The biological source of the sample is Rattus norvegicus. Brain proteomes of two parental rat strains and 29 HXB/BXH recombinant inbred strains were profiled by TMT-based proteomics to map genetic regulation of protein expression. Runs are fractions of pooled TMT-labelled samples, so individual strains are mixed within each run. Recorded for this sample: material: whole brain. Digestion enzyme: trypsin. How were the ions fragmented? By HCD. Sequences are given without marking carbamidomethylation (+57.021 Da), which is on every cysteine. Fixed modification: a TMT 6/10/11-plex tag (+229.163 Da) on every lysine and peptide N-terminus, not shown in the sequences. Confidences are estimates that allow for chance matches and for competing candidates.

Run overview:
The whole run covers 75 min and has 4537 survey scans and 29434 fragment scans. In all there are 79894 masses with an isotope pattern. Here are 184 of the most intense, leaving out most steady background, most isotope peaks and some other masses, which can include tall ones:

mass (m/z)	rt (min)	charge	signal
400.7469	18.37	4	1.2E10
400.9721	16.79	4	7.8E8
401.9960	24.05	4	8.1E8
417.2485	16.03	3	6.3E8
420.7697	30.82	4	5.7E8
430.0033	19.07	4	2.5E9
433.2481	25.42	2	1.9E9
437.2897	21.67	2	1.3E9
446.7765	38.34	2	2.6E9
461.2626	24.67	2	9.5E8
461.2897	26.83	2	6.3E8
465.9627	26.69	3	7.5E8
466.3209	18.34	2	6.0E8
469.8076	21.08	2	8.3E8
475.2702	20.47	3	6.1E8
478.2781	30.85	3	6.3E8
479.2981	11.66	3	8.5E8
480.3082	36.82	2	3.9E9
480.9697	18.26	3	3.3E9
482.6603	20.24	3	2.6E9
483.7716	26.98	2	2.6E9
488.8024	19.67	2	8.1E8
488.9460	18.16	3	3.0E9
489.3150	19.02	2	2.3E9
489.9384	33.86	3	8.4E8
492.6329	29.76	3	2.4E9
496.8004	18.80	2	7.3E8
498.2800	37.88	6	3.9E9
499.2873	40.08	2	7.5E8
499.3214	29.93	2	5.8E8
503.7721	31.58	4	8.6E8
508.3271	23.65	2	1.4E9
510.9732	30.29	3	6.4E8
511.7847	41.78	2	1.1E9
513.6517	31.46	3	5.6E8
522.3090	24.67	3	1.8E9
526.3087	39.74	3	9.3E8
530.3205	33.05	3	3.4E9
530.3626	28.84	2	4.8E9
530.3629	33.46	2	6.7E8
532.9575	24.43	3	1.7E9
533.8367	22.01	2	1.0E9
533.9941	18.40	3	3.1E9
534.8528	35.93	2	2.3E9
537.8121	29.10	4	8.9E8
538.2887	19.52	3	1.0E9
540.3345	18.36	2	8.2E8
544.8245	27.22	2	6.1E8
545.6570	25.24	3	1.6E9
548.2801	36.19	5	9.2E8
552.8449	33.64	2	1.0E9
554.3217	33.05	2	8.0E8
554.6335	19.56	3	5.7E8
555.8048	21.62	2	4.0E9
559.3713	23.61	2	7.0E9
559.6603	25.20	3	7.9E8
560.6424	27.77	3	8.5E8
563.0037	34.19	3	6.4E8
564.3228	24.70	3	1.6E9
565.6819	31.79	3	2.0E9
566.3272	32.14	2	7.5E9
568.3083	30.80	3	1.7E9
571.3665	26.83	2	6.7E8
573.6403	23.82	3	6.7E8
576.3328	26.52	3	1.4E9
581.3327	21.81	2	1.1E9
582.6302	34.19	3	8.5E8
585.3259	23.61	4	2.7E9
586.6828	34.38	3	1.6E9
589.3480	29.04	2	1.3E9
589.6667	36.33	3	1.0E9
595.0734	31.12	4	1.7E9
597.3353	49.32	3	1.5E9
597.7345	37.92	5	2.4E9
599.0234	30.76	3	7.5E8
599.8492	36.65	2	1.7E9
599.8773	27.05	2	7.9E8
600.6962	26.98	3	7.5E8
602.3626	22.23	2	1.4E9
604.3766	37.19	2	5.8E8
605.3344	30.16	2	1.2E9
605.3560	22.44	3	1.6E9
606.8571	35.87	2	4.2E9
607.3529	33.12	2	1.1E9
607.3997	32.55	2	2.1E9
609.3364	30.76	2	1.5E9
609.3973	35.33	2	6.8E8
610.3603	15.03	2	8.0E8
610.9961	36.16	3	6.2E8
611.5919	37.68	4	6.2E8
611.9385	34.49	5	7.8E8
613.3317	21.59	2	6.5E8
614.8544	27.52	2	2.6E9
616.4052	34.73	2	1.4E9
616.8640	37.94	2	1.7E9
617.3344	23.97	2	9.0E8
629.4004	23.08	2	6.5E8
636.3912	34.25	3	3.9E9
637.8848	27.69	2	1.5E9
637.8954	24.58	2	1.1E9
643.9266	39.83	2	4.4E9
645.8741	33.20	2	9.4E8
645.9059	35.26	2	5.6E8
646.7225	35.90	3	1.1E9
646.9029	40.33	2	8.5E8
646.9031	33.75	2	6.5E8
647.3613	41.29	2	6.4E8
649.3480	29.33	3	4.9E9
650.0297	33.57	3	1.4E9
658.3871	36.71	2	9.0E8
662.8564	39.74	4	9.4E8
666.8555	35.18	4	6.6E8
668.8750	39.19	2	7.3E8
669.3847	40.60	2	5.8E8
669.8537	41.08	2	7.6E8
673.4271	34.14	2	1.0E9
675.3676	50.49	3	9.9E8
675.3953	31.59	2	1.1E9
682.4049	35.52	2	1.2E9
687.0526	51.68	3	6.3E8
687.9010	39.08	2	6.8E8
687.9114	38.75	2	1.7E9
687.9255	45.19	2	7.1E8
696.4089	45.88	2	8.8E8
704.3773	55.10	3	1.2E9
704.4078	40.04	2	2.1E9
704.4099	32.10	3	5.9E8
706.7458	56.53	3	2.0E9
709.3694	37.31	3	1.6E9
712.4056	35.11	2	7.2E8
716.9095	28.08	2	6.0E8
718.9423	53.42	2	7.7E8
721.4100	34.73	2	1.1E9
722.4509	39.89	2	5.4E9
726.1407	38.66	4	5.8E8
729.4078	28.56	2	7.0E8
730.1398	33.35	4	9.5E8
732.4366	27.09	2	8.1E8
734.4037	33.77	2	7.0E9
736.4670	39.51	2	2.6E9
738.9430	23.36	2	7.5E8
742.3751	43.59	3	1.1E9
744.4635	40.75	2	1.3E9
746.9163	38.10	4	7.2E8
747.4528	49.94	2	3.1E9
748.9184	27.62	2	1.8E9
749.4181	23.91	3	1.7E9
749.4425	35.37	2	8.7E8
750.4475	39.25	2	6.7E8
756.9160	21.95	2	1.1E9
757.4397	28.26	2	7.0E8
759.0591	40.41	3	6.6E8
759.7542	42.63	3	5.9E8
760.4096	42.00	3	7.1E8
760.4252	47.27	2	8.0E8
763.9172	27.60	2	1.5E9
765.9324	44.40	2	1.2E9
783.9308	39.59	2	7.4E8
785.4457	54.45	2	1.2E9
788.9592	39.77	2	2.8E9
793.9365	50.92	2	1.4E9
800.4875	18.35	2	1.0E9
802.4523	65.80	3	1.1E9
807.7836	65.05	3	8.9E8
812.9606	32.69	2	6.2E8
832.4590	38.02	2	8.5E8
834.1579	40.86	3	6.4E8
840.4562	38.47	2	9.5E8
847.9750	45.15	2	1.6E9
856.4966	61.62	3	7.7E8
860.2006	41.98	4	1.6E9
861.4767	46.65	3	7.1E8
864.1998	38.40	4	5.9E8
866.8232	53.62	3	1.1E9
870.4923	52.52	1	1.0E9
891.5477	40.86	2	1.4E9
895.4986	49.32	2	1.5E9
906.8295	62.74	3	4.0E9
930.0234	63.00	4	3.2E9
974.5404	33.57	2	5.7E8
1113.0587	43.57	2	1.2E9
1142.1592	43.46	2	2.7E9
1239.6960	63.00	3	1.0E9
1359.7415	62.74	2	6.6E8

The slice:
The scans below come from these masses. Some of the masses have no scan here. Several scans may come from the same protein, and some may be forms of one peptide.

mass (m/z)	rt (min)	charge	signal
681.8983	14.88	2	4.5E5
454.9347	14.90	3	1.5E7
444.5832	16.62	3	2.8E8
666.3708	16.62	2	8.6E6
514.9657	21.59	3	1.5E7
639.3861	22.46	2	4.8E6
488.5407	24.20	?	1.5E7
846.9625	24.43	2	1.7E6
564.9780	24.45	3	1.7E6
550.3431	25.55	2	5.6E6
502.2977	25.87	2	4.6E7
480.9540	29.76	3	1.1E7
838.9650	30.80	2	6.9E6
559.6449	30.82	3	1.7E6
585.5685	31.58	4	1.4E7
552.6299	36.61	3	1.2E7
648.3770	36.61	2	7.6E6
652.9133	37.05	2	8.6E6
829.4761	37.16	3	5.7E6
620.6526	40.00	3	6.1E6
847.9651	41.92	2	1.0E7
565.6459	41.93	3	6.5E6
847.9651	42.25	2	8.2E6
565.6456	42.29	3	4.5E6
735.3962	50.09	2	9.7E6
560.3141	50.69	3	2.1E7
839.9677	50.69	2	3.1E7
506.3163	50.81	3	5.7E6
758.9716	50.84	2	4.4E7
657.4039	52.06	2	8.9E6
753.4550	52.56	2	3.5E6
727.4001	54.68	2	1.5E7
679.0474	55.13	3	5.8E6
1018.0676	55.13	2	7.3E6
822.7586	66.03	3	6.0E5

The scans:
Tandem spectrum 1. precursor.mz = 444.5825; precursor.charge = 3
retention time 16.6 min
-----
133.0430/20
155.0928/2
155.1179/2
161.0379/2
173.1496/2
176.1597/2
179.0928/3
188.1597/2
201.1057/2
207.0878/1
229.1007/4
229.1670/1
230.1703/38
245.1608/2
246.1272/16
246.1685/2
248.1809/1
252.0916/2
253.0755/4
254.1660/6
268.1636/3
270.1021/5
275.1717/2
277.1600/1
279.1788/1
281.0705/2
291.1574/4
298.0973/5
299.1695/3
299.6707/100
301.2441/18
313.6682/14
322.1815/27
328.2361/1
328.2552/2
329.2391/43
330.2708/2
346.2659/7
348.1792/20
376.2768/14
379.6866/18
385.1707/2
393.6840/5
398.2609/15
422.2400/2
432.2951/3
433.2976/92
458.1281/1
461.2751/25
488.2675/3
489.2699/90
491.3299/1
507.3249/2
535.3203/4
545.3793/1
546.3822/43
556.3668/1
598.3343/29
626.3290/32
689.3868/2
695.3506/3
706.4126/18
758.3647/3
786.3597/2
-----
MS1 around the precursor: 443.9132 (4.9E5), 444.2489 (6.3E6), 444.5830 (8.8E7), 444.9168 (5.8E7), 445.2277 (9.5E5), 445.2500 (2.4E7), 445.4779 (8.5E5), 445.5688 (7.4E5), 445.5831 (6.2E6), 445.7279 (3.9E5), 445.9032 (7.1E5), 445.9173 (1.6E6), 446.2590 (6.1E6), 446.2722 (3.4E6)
Interpretation: VCHCLGK - almost certain
From: Myelin proteolipid protein (Plp1, P60203)
Annotated peaks: 133.04 -> imm. C(cam), 230.17 -> intact tag, 270.10 -> internal-CH-28, 298.10 -> internal-CH, 301.24 -> a1, 313.67 -> b3^2, 329.24 -> b1, 376.28 -> y1, 393.68 -> b4^2, 422.24 -> y5^2, 433.30 -> y2, 458.13 -> internal-CHC, 461.28 -> a2, 489.27 -> b2, 546.38 -> y3, 598.33 -> a3, 626.33 -> b3, 689.39 -> y4-17, 706.41 -> y4, 758.36 -> a4, 786.36 -> b4

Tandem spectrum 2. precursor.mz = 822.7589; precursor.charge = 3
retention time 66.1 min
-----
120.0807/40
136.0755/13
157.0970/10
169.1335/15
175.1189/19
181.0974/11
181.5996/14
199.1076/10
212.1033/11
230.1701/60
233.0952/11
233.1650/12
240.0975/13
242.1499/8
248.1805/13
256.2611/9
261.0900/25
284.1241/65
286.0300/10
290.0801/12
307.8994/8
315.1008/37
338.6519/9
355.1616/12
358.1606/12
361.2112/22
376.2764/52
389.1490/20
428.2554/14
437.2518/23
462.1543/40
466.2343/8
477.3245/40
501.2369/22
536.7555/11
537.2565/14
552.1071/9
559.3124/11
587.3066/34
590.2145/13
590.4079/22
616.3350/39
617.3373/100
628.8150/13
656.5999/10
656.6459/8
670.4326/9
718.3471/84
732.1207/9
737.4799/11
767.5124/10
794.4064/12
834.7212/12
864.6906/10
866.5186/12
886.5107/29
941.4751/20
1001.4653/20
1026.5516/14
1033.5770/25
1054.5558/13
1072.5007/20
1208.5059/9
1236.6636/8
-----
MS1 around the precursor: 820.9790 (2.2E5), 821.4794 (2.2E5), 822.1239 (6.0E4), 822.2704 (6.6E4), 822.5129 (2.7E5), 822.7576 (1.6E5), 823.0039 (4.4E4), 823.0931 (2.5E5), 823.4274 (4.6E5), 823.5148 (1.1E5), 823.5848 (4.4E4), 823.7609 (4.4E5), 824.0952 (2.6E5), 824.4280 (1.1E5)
Interpretation: MPEMPADAVGALLFLEDYVR - almost certain
From: WASH complex subunit 5 (Washc5, A0A8I6AFP0)
Annotated peaks: 120.08 -> imm. F, 136.08 -> imm. Y, 175.12 -> y1, 230.17 -> intact tag, 242.15 -> internal-GAL, 284.12 -> internal-PAD, 355.16 -> internal-PADA, 358.16 -> internal-LED, 361.21 -> b1, 437.25 -> y3, 559.31 -> a3, 587.31 -> b3, 718.35 -> b4, 794.41 -> y6, 941.48 -> y7, 1001.47 -> b7, 1054.56 -> y8, 1072.50 -> b8

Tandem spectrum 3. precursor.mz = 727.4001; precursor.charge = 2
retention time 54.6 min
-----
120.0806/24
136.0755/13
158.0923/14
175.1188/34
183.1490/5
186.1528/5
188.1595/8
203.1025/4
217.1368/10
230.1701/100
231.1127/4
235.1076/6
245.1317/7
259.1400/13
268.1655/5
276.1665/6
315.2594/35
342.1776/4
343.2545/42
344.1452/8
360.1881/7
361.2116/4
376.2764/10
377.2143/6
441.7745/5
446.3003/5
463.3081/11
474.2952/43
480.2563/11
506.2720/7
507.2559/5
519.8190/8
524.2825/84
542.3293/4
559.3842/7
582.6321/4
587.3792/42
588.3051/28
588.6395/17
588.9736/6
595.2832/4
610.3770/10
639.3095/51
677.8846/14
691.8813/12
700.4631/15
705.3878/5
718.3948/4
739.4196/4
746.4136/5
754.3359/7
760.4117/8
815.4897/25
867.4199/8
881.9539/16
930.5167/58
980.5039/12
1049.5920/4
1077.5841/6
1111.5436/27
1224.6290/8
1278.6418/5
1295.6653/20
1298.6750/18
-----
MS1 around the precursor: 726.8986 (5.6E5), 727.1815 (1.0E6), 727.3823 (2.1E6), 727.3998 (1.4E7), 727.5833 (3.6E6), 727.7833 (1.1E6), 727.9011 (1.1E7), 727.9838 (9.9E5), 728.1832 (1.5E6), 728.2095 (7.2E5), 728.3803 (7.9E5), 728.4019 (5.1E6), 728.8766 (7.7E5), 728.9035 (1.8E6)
Interpretation: IMLLDDFTTR - almost certain
From: Syntaxin binding protein 3 (Stxbp3, Q99PV2)
Annotated peaks: 120.08 -> imm. F, 158.09 -> y1-17, 175.12 -> y1, 203.10 -> internal-TT, 217.14 -> internal-ML-28, 230.17 -> intact tag, 245.13 -> internal-ML, 259.14 -> y2-17, 276.17 -> y2, 315.26 -> a1, 343.25 -> b1, 344.15 -> internal-LDD, 360.19 -> y3-17, 377.21 -> y3, 446.30 -> a2, 474.30 -> b2, 506.27 -> y4-18, 507.26 -> y4-17, 524.28 -> y4, 559.38 -> a3, 587.38 -> b3, 639.31 -> y5, 700.46 -> b4, 718.39 -> p-18^2, 754.34 -> y6, 815.49 -> b5, 867.42 -> y7, 930.52 -> b6, 980.50 -> y8, 1049.59 -> a7, 1077.58 -> b7, 1111.54 -> y9

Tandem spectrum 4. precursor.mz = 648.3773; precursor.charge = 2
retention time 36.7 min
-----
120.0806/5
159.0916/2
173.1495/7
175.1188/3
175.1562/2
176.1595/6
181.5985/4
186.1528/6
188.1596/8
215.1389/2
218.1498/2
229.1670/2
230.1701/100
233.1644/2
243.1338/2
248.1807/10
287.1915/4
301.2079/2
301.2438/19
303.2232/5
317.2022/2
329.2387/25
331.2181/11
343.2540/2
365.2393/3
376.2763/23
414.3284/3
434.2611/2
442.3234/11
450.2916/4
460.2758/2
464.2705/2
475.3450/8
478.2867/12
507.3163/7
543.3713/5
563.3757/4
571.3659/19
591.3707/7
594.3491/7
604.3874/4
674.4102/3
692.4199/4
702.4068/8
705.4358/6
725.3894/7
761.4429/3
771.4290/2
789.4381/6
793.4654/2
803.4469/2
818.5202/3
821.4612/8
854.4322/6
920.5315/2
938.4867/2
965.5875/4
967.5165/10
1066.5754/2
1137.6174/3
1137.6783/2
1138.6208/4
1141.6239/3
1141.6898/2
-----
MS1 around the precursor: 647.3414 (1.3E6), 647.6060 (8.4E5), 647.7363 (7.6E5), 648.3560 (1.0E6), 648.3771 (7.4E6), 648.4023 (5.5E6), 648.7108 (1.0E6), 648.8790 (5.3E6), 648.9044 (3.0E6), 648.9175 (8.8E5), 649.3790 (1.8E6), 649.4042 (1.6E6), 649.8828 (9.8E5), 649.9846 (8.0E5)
Interpretation: VLEMSMK - almost certain
From: WD repeat domain 11 (Wdr11, A0A8I6ACB1)
Annotated peaks: 230.17 -> intact tag, 301.24 -> a1, 329.24 -> b1, 376.28 -> y1, 414.33 -> a2, 442.32 -> b2, 507.32 -> y2, 543.37 -> a3, 571.37 -> b3, 594.35 -> y3, 674.41 -> a4, 702.41 -> b4, 725.39 -> y4, 761.44 -> a5, 771.43 -> b5-18, 789.44 -> b5, 854.43 -> y5, 967.52 -> y6

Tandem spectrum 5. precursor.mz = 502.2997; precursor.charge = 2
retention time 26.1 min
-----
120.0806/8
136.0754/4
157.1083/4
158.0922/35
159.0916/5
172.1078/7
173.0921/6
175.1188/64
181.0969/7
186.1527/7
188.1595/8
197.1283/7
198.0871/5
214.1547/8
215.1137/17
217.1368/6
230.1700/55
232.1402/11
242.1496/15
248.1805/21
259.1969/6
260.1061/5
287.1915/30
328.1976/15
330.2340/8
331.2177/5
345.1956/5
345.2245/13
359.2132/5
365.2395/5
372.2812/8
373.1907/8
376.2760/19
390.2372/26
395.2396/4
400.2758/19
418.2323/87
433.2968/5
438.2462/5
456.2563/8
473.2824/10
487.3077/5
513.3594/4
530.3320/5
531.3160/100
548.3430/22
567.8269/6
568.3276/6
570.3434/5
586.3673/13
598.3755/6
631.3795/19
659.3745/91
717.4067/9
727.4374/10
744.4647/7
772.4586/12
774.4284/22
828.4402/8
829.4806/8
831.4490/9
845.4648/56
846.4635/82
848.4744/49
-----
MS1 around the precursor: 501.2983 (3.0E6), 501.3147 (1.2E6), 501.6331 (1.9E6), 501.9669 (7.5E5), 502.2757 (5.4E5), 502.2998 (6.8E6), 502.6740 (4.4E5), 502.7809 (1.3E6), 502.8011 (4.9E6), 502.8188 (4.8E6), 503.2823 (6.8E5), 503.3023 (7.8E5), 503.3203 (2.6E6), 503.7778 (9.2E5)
Interpretation: GMIQLGR - almost certain
From: Complement component C9 (C9, Q62930)
Annotated peaks: 157.11 -> y1-18, 158.09 -> y1-17, 175.12 -> y1, 214.15 -> internal-IQ-28, 215.11 -> y2-17, 230.17 -> intact tag, 232.14 -> y2, 242.15 -> internal-IQ, 259.20 -> a1, 287.19 -> b1, 328.20 -> y3-17, 345.22 -> y3, 373.19 -> internal-MIQ, 390.24 -> a2, 418.23 -> b2, 456.26 -> y4-17, 473.28 -> y4, 531.32 -> b3, 586.37 -> y5, 631.38 -> a4, 659.37 -> b4, 717.41 -> y6, 744.46 -> a5, 772.46 -> b5, 829.48 -> b6

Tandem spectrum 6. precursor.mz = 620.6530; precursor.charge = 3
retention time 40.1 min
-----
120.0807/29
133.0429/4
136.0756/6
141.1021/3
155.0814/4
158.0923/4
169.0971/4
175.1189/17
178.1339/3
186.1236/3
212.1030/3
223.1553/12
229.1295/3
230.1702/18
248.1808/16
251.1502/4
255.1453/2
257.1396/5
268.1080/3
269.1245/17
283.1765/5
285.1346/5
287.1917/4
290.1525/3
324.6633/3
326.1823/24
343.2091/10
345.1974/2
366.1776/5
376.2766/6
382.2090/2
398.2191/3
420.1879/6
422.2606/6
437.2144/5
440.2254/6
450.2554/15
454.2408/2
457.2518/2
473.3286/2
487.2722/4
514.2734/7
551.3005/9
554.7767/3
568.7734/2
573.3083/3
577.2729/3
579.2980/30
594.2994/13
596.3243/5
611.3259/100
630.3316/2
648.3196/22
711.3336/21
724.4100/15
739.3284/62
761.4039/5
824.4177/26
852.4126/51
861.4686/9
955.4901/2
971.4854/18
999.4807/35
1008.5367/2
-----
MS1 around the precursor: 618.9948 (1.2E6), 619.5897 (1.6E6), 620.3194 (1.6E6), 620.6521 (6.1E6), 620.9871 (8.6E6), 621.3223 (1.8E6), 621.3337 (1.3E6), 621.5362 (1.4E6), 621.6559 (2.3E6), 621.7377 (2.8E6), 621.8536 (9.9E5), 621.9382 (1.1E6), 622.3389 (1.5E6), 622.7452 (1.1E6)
Interpretation: GYECLFHIPGNPAR - almost certain
From: Plexin-A1 (Plxna1, A0A8I6AGW9)
Annotated peaks: 120.08 -> imm. F, 133.04 -> imm. C(cam), 136.08 -> imm. Y, 141.10 -> internal-PA-28, 155.08 -> internal-PG, 158.09 -> y1-17, 169.10 -> internal-PA, 175.12 -> y1, 212.10 -> internal-NP, 223.16 -> internal-HI-28, 229.13 -> y4^2, 230.17 -> intact tag, 251.15 -> internal-HI, 257.14 -> internal-FH-28, 269.12 -> internal-PGN, 285.13 -> internal-FH, 287.19 -> b1, 326.18 -> y3-17, 343.21 -> y3, 366.18 -> internal-PGNP, 382.21 -> internal-IPGN, 398.22 -> internal-LFH, 422.26 -> a2, 437.21 -> internal-PGNPA, 440.23 -> y4-17, 450.26 -> b2, 457.25 -> y4, 514.27 -> y5, 551.30 -> a3, 568.77 -> b7^2, 579.30 -> b3, 594.30 -> y6-17, 611.33 -> y6, 711.33 -> a4, 724.41 -> y7, 739.33 -> b4, 824.42 -> a5, 852.41 -> b5, 861.47 -> y8, 971.49 -> a6, 999.48 -> b6, 1008.54 -> y9

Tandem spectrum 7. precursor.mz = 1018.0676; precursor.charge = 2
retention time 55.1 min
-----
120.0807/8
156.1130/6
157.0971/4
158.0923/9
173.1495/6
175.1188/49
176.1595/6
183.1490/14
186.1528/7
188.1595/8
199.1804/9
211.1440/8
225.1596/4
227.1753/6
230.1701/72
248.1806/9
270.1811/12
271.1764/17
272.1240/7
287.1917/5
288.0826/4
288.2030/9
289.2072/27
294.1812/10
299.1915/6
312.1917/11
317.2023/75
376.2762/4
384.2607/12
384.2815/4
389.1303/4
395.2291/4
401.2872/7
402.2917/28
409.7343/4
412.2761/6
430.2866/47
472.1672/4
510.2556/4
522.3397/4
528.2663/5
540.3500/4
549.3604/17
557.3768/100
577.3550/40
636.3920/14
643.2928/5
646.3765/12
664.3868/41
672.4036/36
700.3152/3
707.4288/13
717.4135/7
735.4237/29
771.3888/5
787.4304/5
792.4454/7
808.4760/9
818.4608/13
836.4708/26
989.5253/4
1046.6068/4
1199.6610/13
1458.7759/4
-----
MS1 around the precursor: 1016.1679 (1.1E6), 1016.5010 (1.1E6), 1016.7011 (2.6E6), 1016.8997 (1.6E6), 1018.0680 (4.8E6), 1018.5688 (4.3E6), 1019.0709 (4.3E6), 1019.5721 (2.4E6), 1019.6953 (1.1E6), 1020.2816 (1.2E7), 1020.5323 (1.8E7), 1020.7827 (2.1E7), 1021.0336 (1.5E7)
Interpretation: SLFSATPLTTDDGVLLR - almost certain
From: Dual E2 ubiquitin-conjugating enzyme/E3 ubiquitin-protein ligase BIRC6 (Birc6, A0A0G2JZ53)
Annotated peaks: 120.08 -> imm. F, 157.10 -> internal-GV, 158.09 -> y1-17, 175.12 -> y1, 183.15 -> internal-PL-28, 199.18 -> internal-LL-28, 211.14 -> internal-PL, 227.18 -> internal-LL, 230.17 -> intact tag, 270.18 -> internal-GVL, 271.18 -> y2-17, 272.12 -> internal-DGV, 288.08 -> internal-DDG, 288.20 -> y2, 289.21 -> a1, 294.18 -> internal-TPL-18, 312.19 -> internal-TPL, 317.20 -> b1, 384.26 -> y3-17, 389.13 -> internal-TDDG, 401.29 -> y3, 402.29 -> a2, 412.28 -> b2-18, 430.29 -> b2, 528.27 -> internal-PLTTD, 540.35 -> y5-17, 549.36 -> a3, 557.38 -> y5, 577.36 -> b3, 636.39 -> a4, 643.29 -> internal-PLTTDD, 646.38 -> b4-18, 664.39 -> b4, 672.40 -> y6, 707.43 -> a5, 717.41 -> b5-18, 735.42 -> b5, 787.43 -> y7, 808.48 -> a6, 818.46 -> b6-18, 836.47 -> b6, 989.53 -> y9, 1046.61 -> b8, 1199.66 -> y11, 1458.78 -> y14

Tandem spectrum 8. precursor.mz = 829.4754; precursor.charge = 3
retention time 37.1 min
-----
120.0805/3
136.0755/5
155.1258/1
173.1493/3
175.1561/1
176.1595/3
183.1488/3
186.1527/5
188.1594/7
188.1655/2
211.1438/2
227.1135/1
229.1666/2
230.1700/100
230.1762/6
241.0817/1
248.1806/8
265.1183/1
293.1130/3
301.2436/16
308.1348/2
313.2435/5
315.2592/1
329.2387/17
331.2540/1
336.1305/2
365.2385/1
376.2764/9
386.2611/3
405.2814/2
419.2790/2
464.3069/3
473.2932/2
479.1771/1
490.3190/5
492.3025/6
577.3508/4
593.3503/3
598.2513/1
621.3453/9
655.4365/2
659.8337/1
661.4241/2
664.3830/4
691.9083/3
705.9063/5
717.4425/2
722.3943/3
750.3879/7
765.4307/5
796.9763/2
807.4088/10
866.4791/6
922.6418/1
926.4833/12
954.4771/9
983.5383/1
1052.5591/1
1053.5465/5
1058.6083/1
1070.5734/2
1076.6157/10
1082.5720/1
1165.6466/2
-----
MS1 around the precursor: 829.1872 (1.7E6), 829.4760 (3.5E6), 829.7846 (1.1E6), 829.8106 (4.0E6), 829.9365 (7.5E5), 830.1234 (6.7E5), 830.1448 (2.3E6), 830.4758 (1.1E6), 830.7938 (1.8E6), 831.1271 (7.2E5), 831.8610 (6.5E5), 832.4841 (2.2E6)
Interpretation: VYEEGFVKPLTTSSNK - almost certain
From: Tyrosine-protein phosphatase non-receptor type (Ptpn4, G3V6B9)
Annotated peaks: 120.08 -> imm. F, 136.08 -> imm. Y, 183.15 -> internal-PL-28, 211.14 -> internal-PL, 230.17 -> intact tag, 265.12 -> internal-YE-28, 293.11 -> internal-YE, 301.24 -> a1, 329.24 -> b1, 376.28 -> y1, 464.31 -> a2, 473.29 -> y2-17, 479.18 -> internal-YEEG, 490.32 -> y2, 492.30 -> b2, 577.35 -> y3, 593.35 -> a3, 621.35 -> b3, 661.42 -> internal-GFVK, 664.38 -> y4, 705.91 -> b8^2, 717.44 -> y9^2, 722.39 -> a4, 750.39 -> b4, 765.43 -> y5, 807.41 -> b5, 866.48 -> y6, 926.48 -> a6, 954.48 -> b6, 1053.55 -> b7, 1058.61 -> y8-18, 1076.62 -> y8

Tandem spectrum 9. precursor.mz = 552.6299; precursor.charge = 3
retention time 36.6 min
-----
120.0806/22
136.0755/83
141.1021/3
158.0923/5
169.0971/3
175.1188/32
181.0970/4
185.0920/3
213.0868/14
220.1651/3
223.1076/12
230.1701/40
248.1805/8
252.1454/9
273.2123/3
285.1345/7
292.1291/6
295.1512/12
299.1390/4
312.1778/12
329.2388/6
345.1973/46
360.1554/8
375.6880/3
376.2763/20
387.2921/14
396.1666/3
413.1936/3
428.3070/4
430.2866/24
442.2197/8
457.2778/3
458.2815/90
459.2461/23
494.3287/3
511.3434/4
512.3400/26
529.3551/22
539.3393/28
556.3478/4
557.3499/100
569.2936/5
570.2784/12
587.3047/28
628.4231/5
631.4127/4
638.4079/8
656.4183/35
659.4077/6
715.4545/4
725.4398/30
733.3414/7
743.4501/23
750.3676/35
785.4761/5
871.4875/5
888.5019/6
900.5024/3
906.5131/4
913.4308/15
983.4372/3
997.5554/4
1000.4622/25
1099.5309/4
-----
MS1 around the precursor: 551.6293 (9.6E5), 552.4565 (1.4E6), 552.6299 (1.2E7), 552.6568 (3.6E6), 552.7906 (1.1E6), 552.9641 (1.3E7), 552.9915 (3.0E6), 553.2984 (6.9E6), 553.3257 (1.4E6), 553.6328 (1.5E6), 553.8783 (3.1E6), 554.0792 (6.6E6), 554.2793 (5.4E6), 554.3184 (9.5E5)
Interpretation: DLVVSYYQFHR - almost certain
From: Sulfotransferase 4A1 (Sult4a1, P63047)
Annotated peaks: 120.08 -> imm. F, 136.08 -> imm. Y, 158.09 -> y1-17, 175.12 -> y1, 230.17 -> intact tag, 285.13 -> internal-FH, 292.13 -> internal-YQ, 295.15 -> y2-17, 312.18 -> y2, 345.20 -> b1, 375.69 -> y5^2, 413.19 -> internal-QFH, 430.29 -> a2, 442.22 -> y3-17, 458.28 -> b2, 459.25 -> y3, 529.36 -> a3, 539.34 -> b3-18, 557.35 -> b3, 569.29 -> y4-18, 570.28 -> y4-17, 587.30 -> y4, 628.42 -> a4, 638.41 -> b4-18, 656.42 -> b4, 715.45 -> a5, 725.44 -> b5-18, 733.34 -> y5-17, 743.45 -> b5, 750.37 -> y5, 888.50 -> b6-18, 906.51 -> b6, 913.43 -> y6, 983.44 -> y7-17, 1000.46 -> y7, 1099.53 -> y8

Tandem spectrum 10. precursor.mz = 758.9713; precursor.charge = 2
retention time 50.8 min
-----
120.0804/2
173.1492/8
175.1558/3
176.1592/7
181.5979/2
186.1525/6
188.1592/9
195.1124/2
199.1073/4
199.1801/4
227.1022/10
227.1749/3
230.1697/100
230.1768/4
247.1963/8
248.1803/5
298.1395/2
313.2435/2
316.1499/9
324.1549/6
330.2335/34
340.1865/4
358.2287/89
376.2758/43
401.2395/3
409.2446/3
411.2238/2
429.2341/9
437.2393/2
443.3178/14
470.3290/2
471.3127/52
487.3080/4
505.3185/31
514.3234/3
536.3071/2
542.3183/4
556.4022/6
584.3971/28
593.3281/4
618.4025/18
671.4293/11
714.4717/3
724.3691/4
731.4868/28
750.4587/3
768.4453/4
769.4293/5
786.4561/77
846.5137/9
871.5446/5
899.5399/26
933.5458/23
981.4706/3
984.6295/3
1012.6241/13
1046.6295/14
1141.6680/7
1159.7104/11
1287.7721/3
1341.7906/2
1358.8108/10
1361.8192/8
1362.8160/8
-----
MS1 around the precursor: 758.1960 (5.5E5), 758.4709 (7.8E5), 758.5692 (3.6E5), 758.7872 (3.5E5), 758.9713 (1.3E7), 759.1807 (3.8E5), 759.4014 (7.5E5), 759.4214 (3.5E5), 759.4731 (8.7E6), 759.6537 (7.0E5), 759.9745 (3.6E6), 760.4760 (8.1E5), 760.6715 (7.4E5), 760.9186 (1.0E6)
Interpretation: QLLSDLIEK - almost certain
From: Plexin-A1 (Plxna1, A0A8I6AGW9)
Annotated peaks: 199.18 -> internal-LL-28, 227.17 -> internal-LL, 230.17 -> intact tag, 298.14 -> internal-LSD-18, 316.15 -> internal-LSD, 330.23 -> a1, 358.23 -> b1, 376.28 -> y1, 429.23 -> internal-LLSD, 443.32 -> a2, 471.31 -> b2, 487.31 -> y2-18, 505.32 -> y2, 556.40 -> a3, 584.40 -> b3, 618.40 -> y3, 671.43 -> b4, 731.49 -> y4, 750.46 -> p-17^2, 768.45 -> b5-18, 769.43 -> b5-17, 786.46 -> b5, 846.51 -> y5, 871.54 -> a6, 899.54 -> b6, 933.55 -> y6, 984.63 -> a7, 1012.62 -> b7, 1046.63 -> y7, 1141.67 -> b8, 1159.71 -> y8

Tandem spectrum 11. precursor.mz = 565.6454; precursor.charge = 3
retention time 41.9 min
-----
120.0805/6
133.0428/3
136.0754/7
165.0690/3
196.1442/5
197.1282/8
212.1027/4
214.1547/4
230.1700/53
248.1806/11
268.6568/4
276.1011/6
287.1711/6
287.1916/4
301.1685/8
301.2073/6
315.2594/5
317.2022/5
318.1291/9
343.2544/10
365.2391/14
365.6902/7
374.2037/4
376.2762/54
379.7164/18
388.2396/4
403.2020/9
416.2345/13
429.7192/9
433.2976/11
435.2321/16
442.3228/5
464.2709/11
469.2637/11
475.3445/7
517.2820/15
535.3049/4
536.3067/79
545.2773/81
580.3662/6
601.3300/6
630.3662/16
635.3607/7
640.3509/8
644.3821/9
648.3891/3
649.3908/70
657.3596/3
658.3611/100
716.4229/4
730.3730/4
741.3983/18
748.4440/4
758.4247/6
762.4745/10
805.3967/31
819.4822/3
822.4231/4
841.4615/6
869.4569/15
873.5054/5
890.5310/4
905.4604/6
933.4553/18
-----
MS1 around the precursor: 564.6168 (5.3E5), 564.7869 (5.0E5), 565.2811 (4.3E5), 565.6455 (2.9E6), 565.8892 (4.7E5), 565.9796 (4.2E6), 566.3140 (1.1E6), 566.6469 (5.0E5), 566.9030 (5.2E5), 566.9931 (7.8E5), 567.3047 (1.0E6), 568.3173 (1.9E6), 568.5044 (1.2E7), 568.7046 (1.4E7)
Interpretation: GEELM[Oxidation]QILCK - almost certain
From: CD34 antigen (Predicted) (Cd34, A0A0G2K983)
Annotated peaks: 133.04 -> imm. C(cam), 230.17 -> intact tag, 268.66 -> y2^2, 276.10 -> internal-M[Oxidation]Q, 287.19 -> b1, 376.28 -> y1, 388.24 -> a2, 416.23 -> b2, 517.28 -> a3, 536.31 -> y2, 545.28 -> b3, 630.37 -> a4, 640.35 -> y8^2, 649.39 -> y3, 658.36 -> b4, 741.40 -> b5-64, 762.47 -> y4, 805.40 -> b5, 869.46 -> b6-64, 873.51 -> y5-17, 890.53 -> y5, 905.46 -> a6, 933.46 -> b6

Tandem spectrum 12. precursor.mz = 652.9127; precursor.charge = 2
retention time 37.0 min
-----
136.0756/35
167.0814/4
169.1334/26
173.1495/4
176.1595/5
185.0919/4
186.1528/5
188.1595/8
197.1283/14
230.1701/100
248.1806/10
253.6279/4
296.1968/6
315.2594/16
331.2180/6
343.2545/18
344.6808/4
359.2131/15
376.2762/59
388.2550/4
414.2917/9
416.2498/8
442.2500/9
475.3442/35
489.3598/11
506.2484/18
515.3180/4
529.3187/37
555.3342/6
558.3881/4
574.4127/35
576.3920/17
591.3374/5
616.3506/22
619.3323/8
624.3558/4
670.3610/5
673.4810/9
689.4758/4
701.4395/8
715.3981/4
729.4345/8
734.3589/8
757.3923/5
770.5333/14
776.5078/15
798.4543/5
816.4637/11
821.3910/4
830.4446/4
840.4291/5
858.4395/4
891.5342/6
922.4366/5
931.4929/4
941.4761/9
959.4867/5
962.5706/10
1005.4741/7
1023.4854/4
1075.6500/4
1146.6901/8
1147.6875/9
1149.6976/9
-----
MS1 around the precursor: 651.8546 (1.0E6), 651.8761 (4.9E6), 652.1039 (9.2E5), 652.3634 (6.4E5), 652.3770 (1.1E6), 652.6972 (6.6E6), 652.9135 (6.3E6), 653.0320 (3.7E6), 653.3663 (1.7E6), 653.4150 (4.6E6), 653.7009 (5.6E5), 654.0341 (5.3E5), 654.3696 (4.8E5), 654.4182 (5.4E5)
Interpretation: LADSISLK - almost certain
From: Sterile alpha motif domain containing 9 like (Samd9l, A0A8I6AKY8)
Annotated peaks: 230.17 -> intact tag, 315.26 -> a1, 343.25 -> b1, 376.28 -> y1, 414.29 -> b2, 489.36 -> y2, 529.32 -> b3, 576.39 -> y3, 616.35 -> b4, 689.48 -> y4, 701.44 -> a5, 729.43 -> b5, 776.51 -> y5, 798.45 -> b6-18, 816.46 -> b6, 891.53 -> y6, 962.57 -> y7

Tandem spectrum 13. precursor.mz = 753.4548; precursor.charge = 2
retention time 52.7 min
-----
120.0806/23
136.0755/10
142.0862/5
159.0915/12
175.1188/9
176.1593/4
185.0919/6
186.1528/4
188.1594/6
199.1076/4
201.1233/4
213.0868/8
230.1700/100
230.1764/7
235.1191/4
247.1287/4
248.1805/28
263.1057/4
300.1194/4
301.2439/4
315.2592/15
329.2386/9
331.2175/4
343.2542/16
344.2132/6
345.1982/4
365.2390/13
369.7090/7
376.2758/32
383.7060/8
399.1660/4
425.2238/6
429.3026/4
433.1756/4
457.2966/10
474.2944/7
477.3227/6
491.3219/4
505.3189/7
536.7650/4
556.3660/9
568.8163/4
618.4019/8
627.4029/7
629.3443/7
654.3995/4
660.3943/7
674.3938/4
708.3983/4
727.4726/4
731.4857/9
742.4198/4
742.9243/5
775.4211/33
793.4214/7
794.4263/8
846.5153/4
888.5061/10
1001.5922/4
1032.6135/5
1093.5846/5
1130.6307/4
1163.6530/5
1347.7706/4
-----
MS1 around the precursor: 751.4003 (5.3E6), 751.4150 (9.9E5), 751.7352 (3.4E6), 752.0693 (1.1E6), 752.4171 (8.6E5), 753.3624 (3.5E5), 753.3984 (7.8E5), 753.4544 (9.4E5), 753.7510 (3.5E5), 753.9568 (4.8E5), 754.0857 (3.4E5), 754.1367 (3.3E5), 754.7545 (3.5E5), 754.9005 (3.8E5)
Interpretation: VTTM[Oxidation]PILEK - more likely than not
From: Choline O-acetyltransferase (Chat, A0ABK0LT27), if the peptide is right
Annotated peaks: 230.17 -> intact tag, 301.24 -> a1, 329.24 -> b1, 376.28 -> y1, 505.32 -> y2, 618.40 -> y3, 731.49 -> y4, 775.42 -> b5, 888.51 -> b6, 1001.59 -> b7, 1130.63 -> b8

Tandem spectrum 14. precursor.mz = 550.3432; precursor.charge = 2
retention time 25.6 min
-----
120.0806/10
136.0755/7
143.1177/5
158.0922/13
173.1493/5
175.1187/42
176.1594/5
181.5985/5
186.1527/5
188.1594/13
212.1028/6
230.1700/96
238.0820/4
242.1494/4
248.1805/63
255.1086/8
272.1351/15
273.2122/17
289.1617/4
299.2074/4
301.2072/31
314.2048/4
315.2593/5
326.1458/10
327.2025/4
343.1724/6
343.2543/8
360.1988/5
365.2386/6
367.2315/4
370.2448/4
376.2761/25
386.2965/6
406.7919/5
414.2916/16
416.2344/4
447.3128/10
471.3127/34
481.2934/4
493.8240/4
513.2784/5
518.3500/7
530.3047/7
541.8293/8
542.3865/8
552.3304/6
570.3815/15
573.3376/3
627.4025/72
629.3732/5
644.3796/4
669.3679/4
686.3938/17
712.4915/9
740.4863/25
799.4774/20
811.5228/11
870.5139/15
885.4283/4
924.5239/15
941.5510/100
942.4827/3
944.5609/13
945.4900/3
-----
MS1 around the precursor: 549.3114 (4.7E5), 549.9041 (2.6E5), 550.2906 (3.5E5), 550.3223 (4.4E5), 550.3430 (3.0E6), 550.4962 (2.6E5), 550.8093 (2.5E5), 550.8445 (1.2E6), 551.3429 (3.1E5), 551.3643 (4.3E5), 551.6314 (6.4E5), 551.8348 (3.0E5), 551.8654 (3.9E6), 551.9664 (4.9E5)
Interpretation: ALGVGLANR - almost certain
From: Myelin P2 protein (Pmp2, D3ZFG5)
Annotated peaks: 158.09 -> y1-17, 175.12 -> y1, 230.17 -> intact tag, 242.15 -> internal-GLA, 272.14 -> y2-17, 273.21 -> a1, 289.16 -> y2, 301.21 -> b1, 327.20 -> internal-LGVG, 343.17 -> y3-17, 360.20 -> y3, 386.30 -> a2, 414.29 -> b2, 471.31 -> b3, 513.28 -> y5-17, 530.30 -> y5, 541.83 -> p-17^2, 542.39 -> a4, 570.38 -> b4, 627.40 -> b5, 629.37 -> y6, 669.37 -> y7-17, 686.39 -> y7, 712.49 -> a6, 740.49 -> b6, 799.48 -> y8, 811.52 -> b7

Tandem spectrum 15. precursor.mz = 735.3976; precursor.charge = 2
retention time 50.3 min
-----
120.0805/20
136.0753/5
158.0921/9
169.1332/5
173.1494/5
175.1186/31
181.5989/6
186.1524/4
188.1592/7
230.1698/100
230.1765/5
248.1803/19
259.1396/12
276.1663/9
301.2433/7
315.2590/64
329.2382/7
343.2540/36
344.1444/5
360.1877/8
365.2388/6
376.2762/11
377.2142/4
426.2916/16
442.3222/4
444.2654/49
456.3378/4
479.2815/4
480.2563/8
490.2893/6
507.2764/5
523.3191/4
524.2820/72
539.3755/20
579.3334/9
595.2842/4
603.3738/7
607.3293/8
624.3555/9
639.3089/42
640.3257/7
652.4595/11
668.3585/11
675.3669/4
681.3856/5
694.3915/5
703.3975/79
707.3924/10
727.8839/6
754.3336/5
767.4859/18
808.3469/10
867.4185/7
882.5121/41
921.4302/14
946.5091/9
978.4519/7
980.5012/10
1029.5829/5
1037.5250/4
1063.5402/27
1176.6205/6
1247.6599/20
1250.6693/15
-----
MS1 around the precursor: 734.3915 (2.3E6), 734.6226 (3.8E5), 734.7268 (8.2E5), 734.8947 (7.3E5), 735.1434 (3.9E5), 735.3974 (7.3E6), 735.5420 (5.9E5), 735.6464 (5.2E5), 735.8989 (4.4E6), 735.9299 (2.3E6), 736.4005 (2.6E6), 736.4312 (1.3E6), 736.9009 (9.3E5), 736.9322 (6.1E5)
Against scan 3, this peptide measures about 16.00 Da heavier. Shared peaks include scan 3's y1, y2, y3, y4, y5, y6, y7 and y8. Moved by the same mass: scan 3's b2 to 490.29, b3 to 603.37, b6 to 946.51.
Interpretation: IM[Oxidation]LLDDFTTR - almost certain
From: Syntaxin binding protein 3 (Stxbp3, Q99PV2)
Annotated peaks: 120.08 -> imm. F, 158.09 -> y1-17, 175.12 -> y1, 230.17 -> intact tag, 259.14 -> y2-17, 276.17 -> y2, 315.26 -> a1, 343.25 -> b1, 344.14 -> internal-LDD, 360.19 -> y3-17, 377.21 -> y3, 426.29 -> b2-64, 490.29 -> b2, 524.28 -> y4, 539.38 -> b3-64, 603.37 -> b3, 639.31 -> y5, 652.46 -> b4-64, 703.40 -> p-64^2, 754.33 -> y6, 767.49 -> b5-64, 867.42 -> y7, 882.51 -> b6-64, 946.51 -> b6, 980.50 -> y8, 1029.58 -> b7-64, 1063.54 -> y9-64, 1176.62 -> b8-18

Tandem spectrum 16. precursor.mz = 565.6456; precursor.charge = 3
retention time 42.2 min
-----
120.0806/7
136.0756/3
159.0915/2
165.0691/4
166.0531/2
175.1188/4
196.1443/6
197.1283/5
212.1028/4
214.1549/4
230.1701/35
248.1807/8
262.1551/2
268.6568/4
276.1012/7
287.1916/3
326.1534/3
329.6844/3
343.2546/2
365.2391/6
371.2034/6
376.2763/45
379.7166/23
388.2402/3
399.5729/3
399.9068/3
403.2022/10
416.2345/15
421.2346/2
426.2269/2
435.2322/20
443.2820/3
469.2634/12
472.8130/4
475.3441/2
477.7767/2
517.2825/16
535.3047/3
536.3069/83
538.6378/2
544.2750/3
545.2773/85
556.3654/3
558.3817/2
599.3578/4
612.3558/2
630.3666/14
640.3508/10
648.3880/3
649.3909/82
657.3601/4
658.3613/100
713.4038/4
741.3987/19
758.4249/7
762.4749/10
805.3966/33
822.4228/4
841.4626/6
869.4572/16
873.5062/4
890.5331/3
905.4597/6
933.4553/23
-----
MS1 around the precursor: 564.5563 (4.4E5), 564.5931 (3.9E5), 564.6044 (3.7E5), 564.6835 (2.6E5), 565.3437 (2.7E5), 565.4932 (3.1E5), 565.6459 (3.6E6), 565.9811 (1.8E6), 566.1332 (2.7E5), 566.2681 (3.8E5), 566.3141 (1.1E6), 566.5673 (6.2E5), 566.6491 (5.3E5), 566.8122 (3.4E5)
The same precursor as scan 11 and at about the same time. Recurring here: scan 11's b6, y1, y2, y2^2, y3, y4, y5 and y8^2.
Interpretation: GEELM[Oxidation]QILCK - almost certain
From: CD34 antigen (Predicted) (Cd34, A0A0G2K983)
Annotated peaks: 230.17 -> intact tag, 268.66 -> y2^2, 276.10 -> internal-M[Oxidation]Q, 287.19 -> b1, 376.28 -> y1, 388.24 -> a2, 416.23 -> b2, 517.28 -> a3, 536.31 -> y2, 545.28 -> b3, 630.37 -> a4, 640.35 -> y8^2, 649.39 -> y3, 658.36 -> b4, 741.40 -> b5-64, 762.47 -> y4, 805.40 -> b5, 869.46 -> b6-64, 873.51 -> y5-17, 890.53 -> y5, 905.46 -> a6, 933.46 -> b6

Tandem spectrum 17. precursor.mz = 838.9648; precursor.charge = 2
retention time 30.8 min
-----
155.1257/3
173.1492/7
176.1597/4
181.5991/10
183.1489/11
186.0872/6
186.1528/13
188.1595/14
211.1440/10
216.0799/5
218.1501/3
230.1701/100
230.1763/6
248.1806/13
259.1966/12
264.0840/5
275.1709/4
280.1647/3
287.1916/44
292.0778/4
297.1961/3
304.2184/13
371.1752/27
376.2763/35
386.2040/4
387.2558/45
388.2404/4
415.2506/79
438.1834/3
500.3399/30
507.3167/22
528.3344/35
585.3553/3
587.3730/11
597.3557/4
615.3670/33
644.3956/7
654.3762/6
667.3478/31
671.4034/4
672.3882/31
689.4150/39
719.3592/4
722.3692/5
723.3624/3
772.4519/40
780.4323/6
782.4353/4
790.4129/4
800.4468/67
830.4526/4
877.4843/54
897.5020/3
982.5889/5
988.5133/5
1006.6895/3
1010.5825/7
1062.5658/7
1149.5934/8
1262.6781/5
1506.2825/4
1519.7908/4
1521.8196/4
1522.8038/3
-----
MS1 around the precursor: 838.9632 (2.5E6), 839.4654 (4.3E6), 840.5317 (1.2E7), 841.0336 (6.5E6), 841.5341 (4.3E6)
Interpretation: GQLSGQPLCMK - almost certain
From: Choline O-acetyltransferase (Chat, A0ABK0LT27)
Annotated peaks: 183.15 -> internal-PL-28, 186.09 -> internal-GQ, 211.14 -> internal-PL, 230.17 -> intact tag, 259.20 -> a1, 264.08 -> internal-CM-28, 287.19 -> b1, 292.08 -> internal-CM, 371.18 -> internal-PLC, 376.28 -> y1, 386.20 -> internal-QLSG, 387.26 -> a2, 415.25 -> b2, 500.34 -> a3, 507.32 -> y2, 528.33 -> b3, 587.37 -> a4, 597.36 -> b4-18, 615.37 -> b4, 644.40 -> a5, 654.38 -> b5-18, 667.35 -> y3, 672.39 -> b5, 772.45 -> a6, 780.43 -> y4, 782.44 -> b6-18, 800.45 -> b6, 830.45 -> p-17^2, 877.48 -> y5, 897.50 -> b7, 982.59 -> a8, 988.51 -> y6-17, 1010.58 -> b8, 1062.57 -> y7, 1149.59 -> y8, 1262.68 -> y9

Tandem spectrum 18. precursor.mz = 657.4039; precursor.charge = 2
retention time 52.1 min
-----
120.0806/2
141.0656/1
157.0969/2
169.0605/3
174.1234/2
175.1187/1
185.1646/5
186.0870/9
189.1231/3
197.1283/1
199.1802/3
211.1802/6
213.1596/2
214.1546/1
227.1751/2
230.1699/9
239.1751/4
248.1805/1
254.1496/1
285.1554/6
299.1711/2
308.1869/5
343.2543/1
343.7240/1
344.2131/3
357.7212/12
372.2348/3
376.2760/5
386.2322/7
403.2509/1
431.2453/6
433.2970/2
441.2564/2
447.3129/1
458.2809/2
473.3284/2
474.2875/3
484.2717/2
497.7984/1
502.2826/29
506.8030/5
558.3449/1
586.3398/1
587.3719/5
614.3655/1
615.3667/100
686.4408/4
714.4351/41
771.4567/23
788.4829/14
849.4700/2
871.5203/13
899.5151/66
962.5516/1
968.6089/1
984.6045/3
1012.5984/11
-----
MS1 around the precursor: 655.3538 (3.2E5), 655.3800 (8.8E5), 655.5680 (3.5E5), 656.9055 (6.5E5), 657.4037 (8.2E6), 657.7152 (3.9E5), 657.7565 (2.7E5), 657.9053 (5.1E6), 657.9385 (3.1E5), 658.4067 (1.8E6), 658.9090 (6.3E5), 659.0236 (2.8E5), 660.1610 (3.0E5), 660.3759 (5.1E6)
Interpretation: NSALVGQLLVA - almost certain
From: D-ribitol-5-phosphate cytidylyltransferase (Crppa, Q5S6T3)
Annotated peaks: 157.10 -> internal-VG, 185.16 -> internal-LV-28, 186.09 -> internal-GQ, 189.12 -> y2, 199.18 -> internal-LL-28, 213.16 -> internal-LV, 227.18 -> internal-LL, 230.17 -> intact tag, 285.16 -> internal-VGQ, 299.17 -> internal-GQL, 344.21 -> b1, 403.25 -> a2, 431.25 -> b2, 474.29 -> a3, 484.27 -> b3-18, 502.28 -> b3, 587.37 -> a4, 615.37 -> b4, 686.44 -> a5, 714.44 -> b5, 771.46 -> b6, 871.52 -> a7, 899.52 -> b7, 984.60 -> a8, 1012.60 -> b8

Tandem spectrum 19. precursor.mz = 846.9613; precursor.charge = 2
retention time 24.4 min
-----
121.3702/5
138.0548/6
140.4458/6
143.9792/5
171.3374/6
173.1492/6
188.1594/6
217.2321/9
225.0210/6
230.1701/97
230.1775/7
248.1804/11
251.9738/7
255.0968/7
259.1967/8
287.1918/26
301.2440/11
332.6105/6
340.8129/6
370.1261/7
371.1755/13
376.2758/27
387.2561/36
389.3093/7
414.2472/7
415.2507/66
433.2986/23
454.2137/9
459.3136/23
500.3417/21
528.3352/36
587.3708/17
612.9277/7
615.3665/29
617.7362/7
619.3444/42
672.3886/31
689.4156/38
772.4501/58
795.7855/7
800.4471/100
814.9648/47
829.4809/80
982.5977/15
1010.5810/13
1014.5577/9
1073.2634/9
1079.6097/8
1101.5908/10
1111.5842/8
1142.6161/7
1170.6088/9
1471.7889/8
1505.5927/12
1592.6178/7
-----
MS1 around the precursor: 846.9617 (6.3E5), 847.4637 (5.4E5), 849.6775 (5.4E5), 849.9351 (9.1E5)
Relative to scan 17, the neutral mass is about 15.99 Da heavier. Shared peaks include that scan's b1, b2, b3, b4, b5, b6, b8 and y1.
Interpretation: GQLSGQPLCM[Oxidation]K - almost certain
From: Choline O-acetyltransferase (Chat, A0ABK0LT27)
Annotated peaks: 230.17 -> intact tag, 259.20 -> a1, 287.19 -> b1, 371.18 -> internal-PLC, 376.28 -> y1, 387.26 -> a2, 415.25 -> b2, 459.31 -> y2-64, 500.34 -> a3, 528.34 -> b3, 587.37 -> a4, 615.37 -> b4, 619.34 -> y3-64, 672.39 -> b5, 772.45 -> a6, 800.45 -> b6, 814.96 -> p-64^2, 829.48 -> y5-64, 1010.58 -> b8, 1014.56 -> y7-64, 1101.59 -> y8-64, 1142.62 -> a9, 1170.61 -> b9

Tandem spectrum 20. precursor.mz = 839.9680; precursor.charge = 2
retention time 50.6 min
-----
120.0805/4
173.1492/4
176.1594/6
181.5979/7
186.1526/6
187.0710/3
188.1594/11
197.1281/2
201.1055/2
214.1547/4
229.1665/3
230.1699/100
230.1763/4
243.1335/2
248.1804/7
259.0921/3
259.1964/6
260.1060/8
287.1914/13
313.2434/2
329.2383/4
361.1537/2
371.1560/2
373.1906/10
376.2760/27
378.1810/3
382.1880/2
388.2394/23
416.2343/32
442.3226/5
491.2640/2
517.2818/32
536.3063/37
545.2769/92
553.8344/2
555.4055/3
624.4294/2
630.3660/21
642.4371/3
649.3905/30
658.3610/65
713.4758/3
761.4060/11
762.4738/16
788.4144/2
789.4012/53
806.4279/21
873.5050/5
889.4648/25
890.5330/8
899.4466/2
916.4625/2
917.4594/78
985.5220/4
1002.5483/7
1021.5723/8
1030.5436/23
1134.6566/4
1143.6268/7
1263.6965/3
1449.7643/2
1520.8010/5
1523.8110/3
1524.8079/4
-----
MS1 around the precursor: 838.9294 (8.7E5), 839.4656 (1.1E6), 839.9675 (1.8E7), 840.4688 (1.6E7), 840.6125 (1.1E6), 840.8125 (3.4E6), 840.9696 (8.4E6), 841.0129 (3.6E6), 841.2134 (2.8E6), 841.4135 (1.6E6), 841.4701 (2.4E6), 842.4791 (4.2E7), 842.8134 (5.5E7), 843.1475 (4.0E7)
Relative to scan 11, the neutral mass is about 15.99 Da lighter. The peaks in common include scan 11's b2, b3, b4, y1, y2, y3, y4 and y5. Moved by the same mass: that scan's b5 to 789.40, b6 to 917.46.
Interpretation: GEELMQILCK - almost certain
From: CD34 antigen (Predicted) (Cd34, A0A0G2K983)
Annotated peaks: 230.17 -> intact tag, 243.13 -> internal-EL, 259.09 -> internal-EE, 259.20 -> a1, 260.11 -> internal-MQ, 287.19 -> b1, 373.19 -> internal-LMQ, 376.28 -> y1, 388.24 -> a2, 416.23 -> b2, 517.28 -> a3, 536.31 -> y2, 545.28 -> b3, 630.37 -> a4, 649.39 -> y3, 658.36 -> b4, 761.41 -> a5, 762.47 -> y4, 789.40 -> b5, 873.51 -> y5-17, 889.46 -> a6, 890.53 -> y5, 899.45 -> b6-18, 917.46 -> b6, 1002.55 -> a7, 1021.57 -> y6, 1030.54 -> b7, 1134.66 -> y7, 1143.63 -> b8, 1263.70 -> y8

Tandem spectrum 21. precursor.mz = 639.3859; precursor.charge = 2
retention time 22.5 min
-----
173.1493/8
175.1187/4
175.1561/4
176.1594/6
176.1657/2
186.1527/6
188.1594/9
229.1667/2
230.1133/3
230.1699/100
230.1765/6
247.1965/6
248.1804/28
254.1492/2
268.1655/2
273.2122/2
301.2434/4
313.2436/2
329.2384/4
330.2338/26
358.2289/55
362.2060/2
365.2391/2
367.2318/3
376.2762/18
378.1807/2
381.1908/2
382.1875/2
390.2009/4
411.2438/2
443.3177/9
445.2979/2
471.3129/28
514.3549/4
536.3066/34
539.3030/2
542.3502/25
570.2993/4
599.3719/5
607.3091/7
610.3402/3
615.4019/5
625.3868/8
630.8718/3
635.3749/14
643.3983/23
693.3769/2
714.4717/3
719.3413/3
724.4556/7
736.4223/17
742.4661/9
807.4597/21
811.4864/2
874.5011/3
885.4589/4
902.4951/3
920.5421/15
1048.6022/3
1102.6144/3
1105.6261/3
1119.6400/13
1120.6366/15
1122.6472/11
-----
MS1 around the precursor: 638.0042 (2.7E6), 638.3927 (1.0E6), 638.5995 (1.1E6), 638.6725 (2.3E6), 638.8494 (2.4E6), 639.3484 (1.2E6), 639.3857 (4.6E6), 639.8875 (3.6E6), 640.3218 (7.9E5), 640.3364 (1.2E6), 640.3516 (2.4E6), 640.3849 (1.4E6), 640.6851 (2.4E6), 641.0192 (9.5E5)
Interpretation: QLATVCK - almost certain
From: Coronin-7 (Coro7, O35828)
Annotated peaks: 230.17 -> intact tag, 330.23 -> a1, 358.23 -> b1, 376.28 -> y1, 443.32 -> a2, 471.31 -> b2, 514.35 -> a3, 536.31 -> y2, 542.35 -> b3, 615.40 -> a4, 625.39 -> b4-18, 630.87 -> p-17^2, 635.37 -> y3, 643.40 -> b4, 714.47 -> a5, 724.46 -> b5-18, 736.42 -> y4, 742.47 -> b5, 807.46 -> y5, 874.50 -> a6, 902.50 -> b6, 920.54 -> y6

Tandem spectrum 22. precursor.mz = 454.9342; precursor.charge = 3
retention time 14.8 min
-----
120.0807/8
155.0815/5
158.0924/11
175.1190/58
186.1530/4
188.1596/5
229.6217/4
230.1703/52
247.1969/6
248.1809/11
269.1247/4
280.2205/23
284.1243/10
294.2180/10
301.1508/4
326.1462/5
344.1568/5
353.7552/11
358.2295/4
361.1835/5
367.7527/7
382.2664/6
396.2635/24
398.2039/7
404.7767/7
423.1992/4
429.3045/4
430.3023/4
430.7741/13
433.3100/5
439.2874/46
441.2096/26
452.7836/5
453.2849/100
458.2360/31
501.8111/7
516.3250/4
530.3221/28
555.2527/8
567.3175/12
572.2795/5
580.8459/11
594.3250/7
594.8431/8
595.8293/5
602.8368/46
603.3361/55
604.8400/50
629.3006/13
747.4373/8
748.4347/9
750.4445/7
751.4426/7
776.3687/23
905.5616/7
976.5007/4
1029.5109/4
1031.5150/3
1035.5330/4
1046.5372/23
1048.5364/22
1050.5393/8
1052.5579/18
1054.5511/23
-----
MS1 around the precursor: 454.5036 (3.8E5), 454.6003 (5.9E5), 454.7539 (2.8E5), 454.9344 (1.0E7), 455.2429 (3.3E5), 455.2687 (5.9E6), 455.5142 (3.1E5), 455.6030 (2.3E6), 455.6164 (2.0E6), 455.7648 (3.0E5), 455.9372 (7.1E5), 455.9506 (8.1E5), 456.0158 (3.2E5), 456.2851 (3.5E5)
Interpretation: KFGNPGER - almost certain
From: RNA helicase (Ddx17, A6HSS3)
Annotated peaks: 120.08 -> imm. F, 155.08 -> internal-PG, 158.09 -> y1-17, 175.12 -> y1, 229.62 -> y4^2, 230.17 -> intact tag, 269.12 -> internal-GNP, 284.12 -> internal-PGE, 294.22 -> b1^2, 326.15 -> internal-GNPG, 344.16 -> y3-17, 361.18 -> y3, 367.75 -> b2^2, 396.26 -> b3^2, 441.21 -> y4-17, 453.28 -> b4^2, 458.24 -> y4, 501.81 -> b5^2, 530.32 -> b6^2, 555.25 -> y5-17, 572.28 -> y5, 594.84 -> b7^2, 629.30 -> y6, 776.37 -> y7, 905.56 -> b4

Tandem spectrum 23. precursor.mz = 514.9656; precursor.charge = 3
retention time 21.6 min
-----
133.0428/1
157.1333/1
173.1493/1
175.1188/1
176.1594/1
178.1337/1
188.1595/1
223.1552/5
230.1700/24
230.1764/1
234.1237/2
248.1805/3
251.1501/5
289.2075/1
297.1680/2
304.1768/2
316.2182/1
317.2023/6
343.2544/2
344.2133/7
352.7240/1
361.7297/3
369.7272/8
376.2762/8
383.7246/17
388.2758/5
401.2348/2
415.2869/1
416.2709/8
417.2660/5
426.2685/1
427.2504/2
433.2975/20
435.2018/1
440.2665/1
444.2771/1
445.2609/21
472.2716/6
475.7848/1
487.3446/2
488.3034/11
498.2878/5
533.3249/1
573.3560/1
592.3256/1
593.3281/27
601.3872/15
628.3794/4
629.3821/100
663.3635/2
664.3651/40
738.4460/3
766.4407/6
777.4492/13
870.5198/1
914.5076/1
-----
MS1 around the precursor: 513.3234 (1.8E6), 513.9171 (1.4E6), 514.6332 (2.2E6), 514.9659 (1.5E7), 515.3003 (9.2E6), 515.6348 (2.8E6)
Interpretation: NTALHLACGK - almost certain
From: Ankyrin repeat domain 28 (Ankrd28, A0A8I6APS9)
Annotated peaks: 133.04 -> imm. C(cam), 223.16 -> internal-LH-28, 230.17 -> intact tag, 251.15 -> internal-LH, 297.17 -> y3^2, 316.22 -> a1, 344.21 -> b1, 376.28 -> y1, 383.72 -> b5^2, 415.29 -> y2-18, 416.27 -> y2-17, 417.27 -> a2, 427.25 -> b2-18, 433.30 -> y2, 440.27 -> b6^2, 445.26 -> b2, 475.78 -> b7^2, 488.30 -> a3, 498.29 -> b3-18, 593.33 -> y3, 601.39 -> a4, 629.38 -> b4, 664.37 -> y4, 738.45 -> a5, 766.44 -> b5, 777.45 -> y5, 914.51 -> y6

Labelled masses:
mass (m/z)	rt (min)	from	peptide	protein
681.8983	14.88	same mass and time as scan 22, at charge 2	KFGNPGER	Ddx17
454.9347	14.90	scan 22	KFGNPGER	Ddx17
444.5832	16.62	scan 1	VCHCLGK	Plp1
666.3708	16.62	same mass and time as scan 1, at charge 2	VCHCLGK	Plp1
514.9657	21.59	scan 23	NTALHLACGK	Ankrd28
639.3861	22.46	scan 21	QLATVCK	Coro7
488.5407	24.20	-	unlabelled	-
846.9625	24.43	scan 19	GQLSGQPLCM[Oxidation]K	Chat
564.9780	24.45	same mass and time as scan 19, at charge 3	GQLSGQPLCM[Oxidation]K	Chat
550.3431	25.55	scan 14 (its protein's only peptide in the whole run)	ALGVGLANR	Pmp2 (rests on one peptide)
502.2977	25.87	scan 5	GMIQLGR	C9
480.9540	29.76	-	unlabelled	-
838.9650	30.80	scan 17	GQLSGQPLCMK	Chat
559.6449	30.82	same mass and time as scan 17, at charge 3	GQLSGQPLCMK	Chat
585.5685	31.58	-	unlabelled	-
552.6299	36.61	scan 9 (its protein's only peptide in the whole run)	DLVVSYYQFHR	Sult4a1 (rests on one peptide)
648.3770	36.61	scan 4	VLEMSMK	Wdr11
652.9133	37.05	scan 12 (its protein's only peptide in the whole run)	LADSISLK	Samd9l (rests on one peptide)
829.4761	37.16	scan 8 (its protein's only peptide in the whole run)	VYEEGFVKPLTTSSNK	Ptpn4 (rests on one peptide)
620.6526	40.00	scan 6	GYECLFHIPGNPAR	Plxna1
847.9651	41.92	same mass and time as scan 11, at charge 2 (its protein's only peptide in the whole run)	GEELM[Oxidation]QILCK	Cd34 (rests on one peptide)
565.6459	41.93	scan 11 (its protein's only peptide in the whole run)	GEELM[Oxidation]QILCK	Cd34 (rests on one peptide)
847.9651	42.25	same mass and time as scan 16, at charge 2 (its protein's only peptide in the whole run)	GEELM[Oxidation]QILCK	Cd34 (rests on one peptide)
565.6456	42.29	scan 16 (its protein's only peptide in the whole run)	GEELM[Oxidation]QILCK	Cd34 (rests on one peptide)
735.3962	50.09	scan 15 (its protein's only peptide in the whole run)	IM[Oxidation]LLDDFTTR	Stxbp3 (rests on one peptide)
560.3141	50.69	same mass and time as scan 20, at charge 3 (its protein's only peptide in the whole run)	GEELMQILCK	Cd34 (rests on one peptide)
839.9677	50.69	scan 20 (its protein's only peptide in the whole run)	GEELMQILCK	Cd34 (rests on one peptide)
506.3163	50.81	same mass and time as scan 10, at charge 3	QLLSDLIEK	Plxna1
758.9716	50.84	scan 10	QLLSDLIEK	Plxna1
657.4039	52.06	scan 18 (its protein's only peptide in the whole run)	NSALVGQLLVA	Crppa (rests on one peptide)
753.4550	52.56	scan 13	VTTM[Oxidation]PILEK (uncertain)	Chat, if the peptide is right
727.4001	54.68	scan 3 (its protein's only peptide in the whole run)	IMLLDDFTTR	Stxbp3 (rests on one peptide)
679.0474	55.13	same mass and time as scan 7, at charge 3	SLFSATPLTTDDGVLLR	Birc6
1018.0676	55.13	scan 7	SLFSATPLTTDDGVLLR	Birc6
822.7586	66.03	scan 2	MPEMPADAVGALLFLEDYVR	Washc5

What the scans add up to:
- Scans 6 and 10: 2 peptides of Plexin-A1 (Plxna1, A0A8I6AGW9). These scans cover residues 840-853 and 1509-1517 of its 1995 residues.